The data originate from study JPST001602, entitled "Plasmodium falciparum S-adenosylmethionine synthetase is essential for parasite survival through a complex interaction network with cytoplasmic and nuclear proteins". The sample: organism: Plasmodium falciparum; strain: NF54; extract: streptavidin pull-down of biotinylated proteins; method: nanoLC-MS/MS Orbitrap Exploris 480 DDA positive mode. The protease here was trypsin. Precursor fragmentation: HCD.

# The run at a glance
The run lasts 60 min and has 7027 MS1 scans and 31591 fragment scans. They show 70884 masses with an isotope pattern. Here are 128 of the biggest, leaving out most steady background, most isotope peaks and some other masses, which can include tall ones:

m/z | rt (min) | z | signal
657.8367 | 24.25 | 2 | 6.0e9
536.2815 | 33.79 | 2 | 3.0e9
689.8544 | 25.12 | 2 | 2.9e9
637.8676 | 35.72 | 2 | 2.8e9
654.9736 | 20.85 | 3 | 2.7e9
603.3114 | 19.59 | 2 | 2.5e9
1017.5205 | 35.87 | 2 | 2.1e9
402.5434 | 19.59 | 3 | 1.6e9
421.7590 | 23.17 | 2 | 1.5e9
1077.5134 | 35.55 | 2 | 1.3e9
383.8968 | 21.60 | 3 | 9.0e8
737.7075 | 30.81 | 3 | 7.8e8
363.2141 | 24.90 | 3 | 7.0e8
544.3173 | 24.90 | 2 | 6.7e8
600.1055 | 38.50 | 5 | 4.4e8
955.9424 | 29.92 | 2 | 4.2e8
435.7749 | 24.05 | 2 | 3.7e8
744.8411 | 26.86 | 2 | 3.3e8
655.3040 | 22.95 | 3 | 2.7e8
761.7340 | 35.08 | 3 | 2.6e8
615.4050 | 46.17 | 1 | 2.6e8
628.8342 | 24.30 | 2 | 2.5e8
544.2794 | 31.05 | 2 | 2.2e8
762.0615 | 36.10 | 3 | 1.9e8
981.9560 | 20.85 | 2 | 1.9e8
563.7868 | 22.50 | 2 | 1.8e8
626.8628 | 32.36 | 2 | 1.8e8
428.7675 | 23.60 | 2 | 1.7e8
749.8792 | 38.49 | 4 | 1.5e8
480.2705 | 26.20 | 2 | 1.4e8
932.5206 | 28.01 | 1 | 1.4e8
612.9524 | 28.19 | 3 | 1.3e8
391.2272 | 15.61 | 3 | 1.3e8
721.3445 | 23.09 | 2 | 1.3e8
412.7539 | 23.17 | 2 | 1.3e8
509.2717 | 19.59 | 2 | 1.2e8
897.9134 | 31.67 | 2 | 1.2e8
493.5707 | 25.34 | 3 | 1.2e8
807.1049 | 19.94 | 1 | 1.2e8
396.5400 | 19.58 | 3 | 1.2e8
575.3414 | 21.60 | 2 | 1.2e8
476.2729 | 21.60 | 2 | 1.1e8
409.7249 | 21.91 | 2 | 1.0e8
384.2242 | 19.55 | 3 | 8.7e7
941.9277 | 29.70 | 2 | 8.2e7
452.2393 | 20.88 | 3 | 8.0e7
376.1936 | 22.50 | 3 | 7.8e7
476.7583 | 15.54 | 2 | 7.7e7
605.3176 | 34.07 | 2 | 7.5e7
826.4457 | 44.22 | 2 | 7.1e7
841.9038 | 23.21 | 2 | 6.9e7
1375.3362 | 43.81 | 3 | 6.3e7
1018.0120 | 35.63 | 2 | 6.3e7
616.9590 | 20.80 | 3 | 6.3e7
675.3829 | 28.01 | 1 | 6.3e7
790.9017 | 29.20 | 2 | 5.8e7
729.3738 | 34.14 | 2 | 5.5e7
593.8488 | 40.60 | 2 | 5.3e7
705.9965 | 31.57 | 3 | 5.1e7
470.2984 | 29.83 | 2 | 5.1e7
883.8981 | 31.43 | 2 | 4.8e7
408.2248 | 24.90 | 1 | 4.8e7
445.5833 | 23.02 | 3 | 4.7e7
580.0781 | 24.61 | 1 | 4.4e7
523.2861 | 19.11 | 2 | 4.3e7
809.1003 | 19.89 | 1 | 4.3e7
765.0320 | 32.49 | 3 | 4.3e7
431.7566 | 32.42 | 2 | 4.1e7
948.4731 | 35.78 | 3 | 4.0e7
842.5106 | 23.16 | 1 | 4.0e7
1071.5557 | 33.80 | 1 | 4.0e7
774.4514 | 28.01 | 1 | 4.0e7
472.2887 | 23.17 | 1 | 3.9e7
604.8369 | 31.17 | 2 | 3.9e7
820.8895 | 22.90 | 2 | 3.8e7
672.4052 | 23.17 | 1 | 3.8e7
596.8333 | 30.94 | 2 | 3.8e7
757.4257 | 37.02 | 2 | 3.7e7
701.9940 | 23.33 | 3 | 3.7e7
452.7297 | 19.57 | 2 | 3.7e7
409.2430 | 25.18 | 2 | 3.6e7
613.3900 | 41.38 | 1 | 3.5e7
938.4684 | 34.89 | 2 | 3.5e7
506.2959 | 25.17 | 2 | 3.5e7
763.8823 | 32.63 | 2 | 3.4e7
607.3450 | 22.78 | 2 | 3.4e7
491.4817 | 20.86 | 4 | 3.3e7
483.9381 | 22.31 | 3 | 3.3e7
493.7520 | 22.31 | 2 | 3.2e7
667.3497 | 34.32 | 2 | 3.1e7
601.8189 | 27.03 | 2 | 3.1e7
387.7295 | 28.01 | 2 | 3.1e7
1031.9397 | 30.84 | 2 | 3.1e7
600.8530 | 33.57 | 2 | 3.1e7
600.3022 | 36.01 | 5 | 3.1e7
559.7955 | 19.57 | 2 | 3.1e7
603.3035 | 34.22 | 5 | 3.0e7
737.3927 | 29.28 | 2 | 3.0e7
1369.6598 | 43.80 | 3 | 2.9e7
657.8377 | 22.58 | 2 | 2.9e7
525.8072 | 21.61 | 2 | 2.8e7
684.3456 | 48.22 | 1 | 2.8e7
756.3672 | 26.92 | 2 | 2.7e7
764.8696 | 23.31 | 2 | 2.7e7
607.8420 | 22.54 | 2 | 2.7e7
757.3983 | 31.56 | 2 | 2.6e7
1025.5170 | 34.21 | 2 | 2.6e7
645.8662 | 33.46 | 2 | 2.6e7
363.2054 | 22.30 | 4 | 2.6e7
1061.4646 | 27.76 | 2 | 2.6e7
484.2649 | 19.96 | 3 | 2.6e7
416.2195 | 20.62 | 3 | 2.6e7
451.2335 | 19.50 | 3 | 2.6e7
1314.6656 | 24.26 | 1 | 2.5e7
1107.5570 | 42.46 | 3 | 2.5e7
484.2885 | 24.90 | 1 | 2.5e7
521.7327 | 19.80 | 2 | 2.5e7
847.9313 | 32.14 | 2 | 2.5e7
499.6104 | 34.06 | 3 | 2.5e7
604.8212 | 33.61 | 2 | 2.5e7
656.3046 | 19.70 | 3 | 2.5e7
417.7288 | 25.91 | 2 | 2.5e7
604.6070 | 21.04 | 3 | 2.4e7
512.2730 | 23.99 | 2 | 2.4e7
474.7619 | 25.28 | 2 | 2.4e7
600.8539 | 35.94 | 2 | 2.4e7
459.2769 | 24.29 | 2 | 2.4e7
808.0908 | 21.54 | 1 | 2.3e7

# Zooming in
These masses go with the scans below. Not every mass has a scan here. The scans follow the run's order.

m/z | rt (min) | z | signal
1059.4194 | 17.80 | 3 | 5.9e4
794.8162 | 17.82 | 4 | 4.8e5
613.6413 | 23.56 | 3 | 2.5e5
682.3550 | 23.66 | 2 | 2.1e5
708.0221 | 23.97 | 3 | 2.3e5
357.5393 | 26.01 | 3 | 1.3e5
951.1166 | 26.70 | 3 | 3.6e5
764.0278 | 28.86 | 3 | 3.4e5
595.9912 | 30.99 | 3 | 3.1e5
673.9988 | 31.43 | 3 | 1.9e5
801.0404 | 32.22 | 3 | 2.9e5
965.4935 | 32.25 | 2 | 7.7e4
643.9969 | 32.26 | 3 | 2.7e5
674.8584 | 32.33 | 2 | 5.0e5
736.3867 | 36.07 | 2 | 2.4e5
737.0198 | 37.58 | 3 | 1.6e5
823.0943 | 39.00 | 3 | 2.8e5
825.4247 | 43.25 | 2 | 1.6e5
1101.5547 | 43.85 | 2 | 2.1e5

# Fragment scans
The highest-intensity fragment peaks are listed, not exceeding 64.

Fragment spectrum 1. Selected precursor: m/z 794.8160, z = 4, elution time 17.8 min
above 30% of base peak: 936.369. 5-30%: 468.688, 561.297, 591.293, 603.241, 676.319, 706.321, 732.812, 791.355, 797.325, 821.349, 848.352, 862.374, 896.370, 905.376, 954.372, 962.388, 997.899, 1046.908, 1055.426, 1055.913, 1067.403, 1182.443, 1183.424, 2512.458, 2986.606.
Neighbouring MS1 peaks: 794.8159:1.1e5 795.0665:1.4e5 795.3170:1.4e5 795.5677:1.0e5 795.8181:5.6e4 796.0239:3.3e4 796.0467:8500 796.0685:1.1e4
Best hit: SRAFEDDDMDADNTEDDKDEADDASQQK
Assignment confidence: 90%
Annotated peaks: y_5 = 561.30, y_6 +D = 676.32, y_7 +D = 791.36, y_8 +A = 862.37, y_13++ = 732.81, y_14++ +E = 797.33, y_17++ +DNT = 962.39, y_18++ +A = 997.90, y_19++ +D = 1055.43, b_5 = 591.29, b_6 +D = 706.32, b_7 +D = 821.35, b_8 +D = 936.37, b_8++ = 468.69, b_9 +M = 1067.40, b_10 +D = 1182.44, y_16-NH3++ = 896.37, y_19-NH3++ = 1046.91

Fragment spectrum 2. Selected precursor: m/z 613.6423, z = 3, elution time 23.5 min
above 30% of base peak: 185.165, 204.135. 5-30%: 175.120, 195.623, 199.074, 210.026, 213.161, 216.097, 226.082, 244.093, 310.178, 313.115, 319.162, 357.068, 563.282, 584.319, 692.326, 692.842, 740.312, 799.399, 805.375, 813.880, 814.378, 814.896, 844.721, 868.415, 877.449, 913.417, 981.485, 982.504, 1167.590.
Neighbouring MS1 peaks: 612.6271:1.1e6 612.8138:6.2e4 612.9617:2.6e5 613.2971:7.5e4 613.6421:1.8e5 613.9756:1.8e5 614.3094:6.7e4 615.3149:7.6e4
Best hit: LVNESESVIKEYEN(deam)GK
Assignment confidence: 99%
Annotated peaks: y_2 +GK = 204.14, y_3 +N(deam) = 319.16, y_6 +EYE = 740.31, y_7 +K = 868.42, y_8 +I = 981.49, y_10 +SV = 1167.59, y_14++ = 813.88, b_2 +LV = 213.16, y_14-NH3++ = 805.38, b_3-NH3 = 310.18, a_2 = 185.17, int(NE-CO) = 216.10, int(NE-H2O) = 226.08, int(NE) = 244.09, y_14++ isotope = 814.38

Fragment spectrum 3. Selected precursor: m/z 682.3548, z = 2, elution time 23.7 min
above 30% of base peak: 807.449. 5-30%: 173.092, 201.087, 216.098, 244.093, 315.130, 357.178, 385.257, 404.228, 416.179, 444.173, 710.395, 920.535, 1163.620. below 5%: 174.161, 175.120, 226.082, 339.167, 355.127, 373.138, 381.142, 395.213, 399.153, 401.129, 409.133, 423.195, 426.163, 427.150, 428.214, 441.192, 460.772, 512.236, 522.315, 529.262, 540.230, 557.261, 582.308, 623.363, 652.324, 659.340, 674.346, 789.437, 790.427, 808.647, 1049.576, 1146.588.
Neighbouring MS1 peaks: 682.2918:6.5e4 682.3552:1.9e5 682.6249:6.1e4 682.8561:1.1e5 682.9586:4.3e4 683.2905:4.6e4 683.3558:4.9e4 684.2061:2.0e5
Best hit: AENELPSTHPIR
Assignment confidence: 99%
Annotated peaks: y_1 +R = 175.12, y_3 +PI = 385.26, y_4 +H = 522.32, y_5 +T = 623.36, y_6 +S = 710.40, y_7 +P = 807.45, y_7++ = 404.23, y_8 +L = 920.54, y_8++ = 460.77, y_9 +E = 1049.58, y_10 +N = 1163.62, y_10++ = 582.31, b_2 +AE = 201.09, b_3 +N = 315.13, b_4 +E = 444.17, b_5 +L = 557.26, y_7-H2O = 789.44, y_7-NH3 = 790.43, y_10-NH3 = 1146.59, b_4-H2O = 426.16, b_4-NH3 = 427.15, b_5-NH3 = 540.23, a_2 = 173.09, a_4 = 416.18, a_5 = 529.26, int(EN-CO) = 216.10, int(EN-H2O) = 226.08, int(EN) = 244.09, int(NEL-H2O) = 339.17, int(ENE-H2O) = 355.13, int(NEL) = 357.18, int(ENE) = 373.14

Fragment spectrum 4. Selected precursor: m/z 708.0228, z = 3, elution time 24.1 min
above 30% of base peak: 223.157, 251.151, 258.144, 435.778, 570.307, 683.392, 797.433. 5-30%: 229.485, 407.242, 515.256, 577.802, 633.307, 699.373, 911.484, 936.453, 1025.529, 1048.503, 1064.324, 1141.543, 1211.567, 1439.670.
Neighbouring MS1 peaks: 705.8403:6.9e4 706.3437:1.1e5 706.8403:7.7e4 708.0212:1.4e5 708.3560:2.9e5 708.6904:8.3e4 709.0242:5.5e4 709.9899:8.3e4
Best hit: HLGVYINNADTYKEEVEK
Assignment confidence: 90%
Annotated peaks: y_5 = 633.31, y_8 +TYK = 1025.53, y_10 +AD = 1211.57, y_12 +NN = 1439.67, y_16++ = 936.45, b_2 +HL = 251.15, b_4 +GV = 407.24, b_5 +Y = 570.31, b_6 +I = 683.39, b_7 +N = 797.43, b_8 +N = 911.48, y_2-H2O = 258.14, a_2 = 223.16

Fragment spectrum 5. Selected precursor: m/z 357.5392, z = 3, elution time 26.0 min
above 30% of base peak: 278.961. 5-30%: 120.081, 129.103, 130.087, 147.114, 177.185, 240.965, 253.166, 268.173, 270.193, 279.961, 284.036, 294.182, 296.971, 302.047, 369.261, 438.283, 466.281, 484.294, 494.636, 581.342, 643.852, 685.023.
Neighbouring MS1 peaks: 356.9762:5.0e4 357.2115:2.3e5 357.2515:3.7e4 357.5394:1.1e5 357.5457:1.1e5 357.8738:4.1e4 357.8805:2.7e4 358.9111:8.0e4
Best hit: no reliable match

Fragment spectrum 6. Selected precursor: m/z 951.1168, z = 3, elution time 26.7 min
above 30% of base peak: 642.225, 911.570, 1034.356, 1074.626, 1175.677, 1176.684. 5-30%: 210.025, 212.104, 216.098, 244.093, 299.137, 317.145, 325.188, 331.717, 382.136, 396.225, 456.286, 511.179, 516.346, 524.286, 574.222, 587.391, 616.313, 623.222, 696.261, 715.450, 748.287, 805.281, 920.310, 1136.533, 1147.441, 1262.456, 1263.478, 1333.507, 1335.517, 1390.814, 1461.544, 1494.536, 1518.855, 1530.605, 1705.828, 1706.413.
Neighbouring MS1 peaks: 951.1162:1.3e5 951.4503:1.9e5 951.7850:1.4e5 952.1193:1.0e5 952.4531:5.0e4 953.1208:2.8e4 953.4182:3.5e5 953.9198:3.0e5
Best hit: (ac)-SDHEMYDNIDAGASQTYPVQAGAIKK
Assignment confidence: 99%
Annotated peaks: y_5 = 516.35, y_6 +A = 587.39, y_7 +Q = 715.45, y_9 +PV = 911.57, y_9++ = 456.29, y_10 +Y = 1074.63, y_11 +T = 1175.68, y_15 = 1518.86, b_3 +(ac)-SDH = 382.14, b_4 +E = 511.18, b_5 +M = 642.23, b_6 +Y = 805.28, b_7 +D = 920.31, b_8 +N = 1034.36, b_9 +I = 1147.44, b_9++ = 574.22, b_10 +D = 1262.46, b_11 +A = 1333.51, b_13 +GA = 1461.54, b_10-NH3++ = 623.22, b_14-H2O = 1530.61, int(SQ) = 216.10, int(DAG) = 244.09, int(SQT-H2O) = 299.14, int(SQT) = 317.15, int(PVQ) = 325.19, int(PVQA) = 396.23, int(PVQAGA) = 524.29, y_11 isotope = 1176.68

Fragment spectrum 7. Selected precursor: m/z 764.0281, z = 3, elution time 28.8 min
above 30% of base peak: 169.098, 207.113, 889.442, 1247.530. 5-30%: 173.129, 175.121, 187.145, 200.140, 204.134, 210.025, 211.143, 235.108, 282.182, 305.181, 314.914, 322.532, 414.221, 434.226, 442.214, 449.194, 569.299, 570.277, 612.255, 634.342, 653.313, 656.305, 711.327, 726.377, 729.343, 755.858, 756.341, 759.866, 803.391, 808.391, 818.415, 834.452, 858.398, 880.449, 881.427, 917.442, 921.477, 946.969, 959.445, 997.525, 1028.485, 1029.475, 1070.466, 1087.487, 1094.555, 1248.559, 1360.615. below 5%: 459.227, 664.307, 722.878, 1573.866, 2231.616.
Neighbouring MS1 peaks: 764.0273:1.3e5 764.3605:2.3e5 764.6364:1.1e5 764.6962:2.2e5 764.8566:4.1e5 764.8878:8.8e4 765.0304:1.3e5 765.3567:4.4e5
Best hit: SFYDPNDRNSPYSLSIETGK
Assignment confidence: 99%
Annotated peaks: y_2 +GK = 204.13, y_3 +T = 305.18, y_4 +E = 434.23, y_6 +SI = 634.34, y_8 +SL = 834.45, y_9 +Y = 997.53, y_13++ = 726.38, y_16++ +PND = 889.44, y_18++ +YD = 1028.49, b_2 +SF = 235.11, y_16-H2O++ = 880.45, a_2 = 207.11

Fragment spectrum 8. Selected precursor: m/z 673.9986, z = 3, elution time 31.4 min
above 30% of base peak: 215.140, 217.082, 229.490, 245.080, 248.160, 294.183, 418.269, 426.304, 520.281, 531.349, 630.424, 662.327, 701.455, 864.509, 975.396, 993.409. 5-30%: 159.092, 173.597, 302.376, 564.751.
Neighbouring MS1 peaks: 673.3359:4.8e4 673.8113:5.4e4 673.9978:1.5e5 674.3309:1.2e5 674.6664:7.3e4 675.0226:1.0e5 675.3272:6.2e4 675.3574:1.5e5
Best hit: ESSKTDETDYYAVLGLTK
Assignment confidence: 90%
Annotated peaks: y_2 +TK = 248.16, y_4 +GL = 418.27, y_5 +L = 531.35, y_6 +V = 630.42, y_7 +A = 701.46, y_8 +Y = 864.51, b_2 +ES = 217.08, b_9 = 993.41, b_9-H2O = 975.40, int(LT) = 215.14

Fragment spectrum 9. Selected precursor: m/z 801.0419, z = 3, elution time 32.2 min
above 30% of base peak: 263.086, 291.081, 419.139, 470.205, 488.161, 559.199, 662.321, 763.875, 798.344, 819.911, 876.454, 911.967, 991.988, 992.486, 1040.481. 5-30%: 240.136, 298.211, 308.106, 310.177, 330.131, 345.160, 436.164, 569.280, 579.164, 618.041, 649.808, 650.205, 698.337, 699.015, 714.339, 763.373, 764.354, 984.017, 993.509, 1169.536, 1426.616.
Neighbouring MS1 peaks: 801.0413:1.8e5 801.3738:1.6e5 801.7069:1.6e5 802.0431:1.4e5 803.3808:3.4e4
Best hit: C(pyrocam)FQC(cam)ALLVEKENKNDVC(cam)YK
Assignment confidence: 75%
Annotated peaks: y_2 +YK = 310.18, y_3 +C(cam) = 470.21, y_4 +V = 569.28, y_6 +ND = 798.34, y_8 +NK = 1040.48, y_9 +E = 1169.54, y_12++ +VEK = 763.37, y_13++ +L = 819.91, y_14++ +L = 876.45, y_15++ +A = 911.97, y_16++ +C(cam) = 991.99, b_2 +C(pyrocam)F = 291.08, b_3 +Q = 419.14, b_4 +C(cam) = 579.16, b_5 +A = 650.21, a_2 = 263.09, int(ALL) = 298.21, int(C(cam)AL) = 345.16, int(FQC(cam)) = 436.16, y_16++ isotope = 992.49

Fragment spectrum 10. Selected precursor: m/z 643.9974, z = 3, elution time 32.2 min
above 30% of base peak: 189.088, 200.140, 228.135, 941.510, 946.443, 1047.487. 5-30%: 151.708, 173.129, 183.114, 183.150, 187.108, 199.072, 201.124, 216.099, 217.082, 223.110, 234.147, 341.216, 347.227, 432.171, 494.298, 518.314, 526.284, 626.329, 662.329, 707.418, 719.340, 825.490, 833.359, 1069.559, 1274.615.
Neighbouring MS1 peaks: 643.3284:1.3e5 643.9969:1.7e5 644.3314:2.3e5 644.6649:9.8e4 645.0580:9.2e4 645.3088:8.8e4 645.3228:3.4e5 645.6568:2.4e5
Best hit: NLIDVTNLTLNTC(cam)SHSK
Assignment confidence: 90%
Annotated peaks: y_2 +SK = 234.15, y_7 = 833.36, y_8 +L = 946.44, y_9 +T = 1047.49, y_11 +NL = 1274.62, b_2 +NL = 228.14, b_3 +I = 341.22, a_2 = 200.14, int(VT-CO) = 173.13, int(VT-H2O) = 183.11, int(VT) = 201.12, int(TN) = 216.10
Probable co-eluting peptide: DTQSFNVFLSK, charge 2, m/z 643.33; its peaks: b_2 = 217.08, y_3 = 347.23, b_4 = 432.17, y_4 = 494.30, y_8 = 941.51

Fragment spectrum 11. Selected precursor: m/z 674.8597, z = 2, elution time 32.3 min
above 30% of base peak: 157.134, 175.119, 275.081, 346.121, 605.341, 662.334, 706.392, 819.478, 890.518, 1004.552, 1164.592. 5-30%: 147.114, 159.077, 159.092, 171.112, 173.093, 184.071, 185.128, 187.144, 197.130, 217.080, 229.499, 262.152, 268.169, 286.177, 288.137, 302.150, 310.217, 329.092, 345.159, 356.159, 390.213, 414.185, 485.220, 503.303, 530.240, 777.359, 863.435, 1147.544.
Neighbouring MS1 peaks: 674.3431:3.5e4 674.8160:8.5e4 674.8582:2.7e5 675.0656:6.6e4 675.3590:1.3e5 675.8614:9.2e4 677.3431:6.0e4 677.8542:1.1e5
Best hit: AIC(cam)NALTPFVSR
Assignment confidence: 99%
Annotated peaks: y_1 +R = 175.12, y_2 +S = 262.15, y_5 +PFV = 605.34, y_6 +T = 706.39, y_7 +L = 819.48, y_8 +A = 890.52, y_9 +N = 1004.55, y_10 +C(cam) = 1164.59, b_2 +AI = 185.13, b_3 +C(cam) = 345.16, b_5 +NA = 530.24, y_10-NH3 = 1147.54, a_2 = 157.13, int(ALT-H2O) = 268.17, int(C(cam)N) = 275.08, int(ALT) = 286.18, int(C(cam)NA) = 346.12

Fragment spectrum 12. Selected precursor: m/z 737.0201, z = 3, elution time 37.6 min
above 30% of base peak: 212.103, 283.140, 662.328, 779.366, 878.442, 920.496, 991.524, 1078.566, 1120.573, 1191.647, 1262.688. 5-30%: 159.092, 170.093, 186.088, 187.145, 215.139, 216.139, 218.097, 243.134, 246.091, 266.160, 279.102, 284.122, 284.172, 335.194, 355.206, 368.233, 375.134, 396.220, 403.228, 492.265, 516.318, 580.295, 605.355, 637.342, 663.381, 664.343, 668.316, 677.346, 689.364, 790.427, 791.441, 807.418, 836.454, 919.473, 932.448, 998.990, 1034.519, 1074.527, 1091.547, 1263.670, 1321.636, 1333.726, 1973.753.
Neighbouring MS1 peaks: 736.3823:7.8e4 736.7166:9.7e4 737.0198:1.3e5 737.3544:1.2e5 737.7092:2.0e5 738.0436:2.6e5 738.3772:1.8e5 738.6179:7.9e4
Best hit: NMEEELMKDAVEINDITSK
Assignment confidence: 90%
Annotated peaks: y_3 +TSK = 335.19, y_6 +NDI = 677.35, y_7 +I = 790.43, y_8 +E = 919.47, b_2 +NM = 246.09, b_3 +E = 375.13, y_3-H2O++ = 159.09, a_2 = 218.10

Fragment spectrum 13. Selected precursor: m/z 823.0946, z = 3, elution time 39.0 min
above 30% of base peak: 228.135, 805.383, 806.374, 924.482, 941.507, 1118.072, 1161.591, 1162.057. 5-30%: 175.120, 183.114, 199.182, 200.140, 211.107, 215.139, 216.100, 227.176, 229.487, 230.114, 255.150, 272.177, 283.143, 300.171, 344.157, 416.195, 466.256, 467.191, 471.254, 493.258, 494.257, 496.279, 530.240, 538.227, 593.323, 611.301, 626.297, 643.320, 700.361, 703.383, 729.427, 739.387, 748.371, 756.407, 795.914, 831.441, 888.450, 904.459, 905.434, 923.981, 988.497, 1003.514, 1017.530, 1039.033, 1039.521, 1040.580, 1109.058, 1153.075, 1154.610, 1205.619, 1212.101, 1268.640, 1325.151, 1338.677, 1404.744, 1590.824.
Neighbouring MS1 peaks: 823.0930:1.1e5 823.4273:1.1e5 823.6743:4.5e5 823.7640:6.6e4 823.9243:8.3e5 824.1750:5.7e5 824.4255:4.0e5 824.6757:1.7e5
Best hit: NQTKLDGVFYFNVPDEVLVNR
Assignment confidence: 90%
Annotated peaks: y_1 +R = 175.12, y_6 = 729.43, y_8 +PD = 941.51, y_8++ = 471.25, y_9 +V = 1040.58, y_10 +N = 1154.61, b_3 +NQT = 344.16, b_6 +KLD = 700.36, b_9 +GVF = 1003.51, y_8-NH3 = 924.48, b_7-H2O = 739.39, b_9-H2O++ = 493.26

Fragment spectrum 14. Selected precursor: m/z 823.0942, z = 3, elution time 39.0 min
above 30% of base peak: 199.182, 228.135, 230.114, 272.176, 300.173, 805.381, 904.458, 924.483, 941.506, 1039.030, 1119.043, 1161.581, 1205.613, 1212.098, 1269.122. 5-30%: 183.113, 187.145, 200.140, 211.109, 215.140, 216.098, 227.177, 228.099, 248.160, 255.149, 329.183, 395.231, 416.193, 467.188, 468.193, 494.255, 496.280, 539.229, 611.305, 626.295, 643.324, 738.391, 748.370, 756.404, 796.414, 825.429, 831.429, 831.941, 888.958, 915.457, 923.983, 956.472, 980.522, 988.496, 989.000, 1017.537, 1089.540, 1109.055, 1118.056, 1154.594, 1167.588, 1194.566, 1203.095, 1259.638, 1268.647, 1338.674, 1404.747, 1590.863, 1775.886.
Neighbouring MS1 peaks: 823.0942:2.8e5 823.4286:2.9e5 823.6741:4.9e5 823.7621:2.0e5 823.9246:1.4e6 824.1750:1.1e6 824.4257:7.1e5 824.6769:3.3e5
Best hit: NQTKLDGVFYFNVPDEVLVNR
Assignment confidence: 60%
Annotated peaks: y_8 = 941.51, y_10 +NV = 1154.59, y_8-NH3 = 924.48

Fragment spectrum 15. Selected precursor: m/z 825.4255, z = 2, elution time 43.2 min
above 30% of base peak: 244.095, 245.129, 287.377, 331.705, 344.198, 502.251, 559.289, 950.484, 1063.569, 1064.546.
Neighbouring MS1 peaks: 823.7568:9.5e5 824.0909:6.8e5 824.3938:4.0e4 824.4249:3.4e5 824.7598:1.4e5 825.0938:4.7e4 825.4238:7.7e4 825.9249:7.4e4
Best hit: DQPFVIFMLGGPGSGK
Assignment confidence: 90%
Annotated peaks: y_7 = 559.29, y_10 +FML = 950.48, y_11 +I = 1063.57, b_2 +DQ = 244.10, int(PF) = 245.13, int(PFV) = 344.20

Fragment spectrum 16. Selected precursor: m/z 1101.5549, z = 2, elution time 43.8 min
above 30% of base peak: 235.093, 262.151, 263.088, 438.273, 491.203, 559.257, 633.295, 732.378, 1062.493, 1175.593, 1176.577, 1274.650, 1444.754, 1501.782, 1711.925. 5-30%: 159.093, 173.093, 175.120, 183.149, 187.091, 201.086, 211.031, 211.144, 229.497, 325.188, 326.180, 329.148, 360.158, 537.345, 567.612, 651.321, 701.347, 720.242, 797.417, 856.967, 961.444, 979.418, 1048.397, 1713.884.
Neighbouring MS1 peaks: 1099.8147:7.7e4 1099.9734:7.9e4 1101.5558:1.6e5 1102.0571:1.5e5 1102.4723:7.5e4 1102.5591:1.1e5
Best hit: MMLDPLGGIVITNDGNC(cam)ILR
Assignment confidence: 90%
Annotated peaks: y_1 +R = 175.12, y_6 = 732.38, y_8 +ND = 961.44, y_9 +T = 1062.49, y_10 +I = 1175.59, y_11 +V = 1274.65, y_13 +GI = 1444.75, y_14 +G = 1501.78, y_16 +PL = 1711.93, b_2 +MM = 263.09, b_4 +LD = 491.20, b_6 +PL = 701.35, a_2 = 235.09, int(PL-CO) = 183.15, int(PL) = 211.14, int(PLGG) = 325.19, int(MLD) = 360.16, int(PLGGI) = 438.27

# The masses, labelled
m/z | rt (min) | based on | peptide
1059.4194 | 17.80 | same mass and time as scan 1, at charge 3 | SRAFEDDDMDADNTEDDKDEADDASQQK
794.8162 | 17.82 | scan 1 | SRAFEDDDMDADNTEDDKDEADDASQQK
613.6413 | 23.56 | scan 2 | LVNESESVIKEYEN(deam)GK
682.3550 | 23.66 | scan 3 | AENELPSTHPIR
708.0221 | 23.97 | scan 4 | HLGVYINNADTYKEEVEK
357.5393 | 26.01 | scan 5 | no label
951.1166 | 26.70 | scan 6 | (ac)-SDHEMYDNIDAGASQTYPVQAGAIKK
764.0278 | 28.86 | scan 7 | SFYDPNDRNSPYSLSIETGK
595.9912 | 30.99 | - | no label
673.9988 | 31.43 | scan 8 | ESSKTDETDYYAVLGLTK
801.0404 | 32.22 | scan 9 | C(pyrocam)FQC(cam)ALLVEKENKNDVC(cam)YK (uncertain)
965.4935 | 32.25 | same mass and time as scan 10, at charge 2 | NLIDVTNLTLNTC(cam)SHSK
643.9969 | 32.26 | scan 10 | NLIDVTNLTLNTC(cam)SHSK
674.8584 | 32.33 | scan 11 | AIC(cam)NALTPFVSR
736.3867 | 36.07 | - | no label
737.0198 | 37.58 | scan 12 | NMEEELMKDAVEINDITSK
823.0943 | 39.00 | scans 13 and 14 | NQTKLDGVFYFNVPDEVLVNR
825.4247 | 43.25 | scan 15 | DQPFVIFMLGGPGSGK
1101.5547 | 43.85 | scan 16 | MMLDPLGGIVITNDGNC(cam)ILR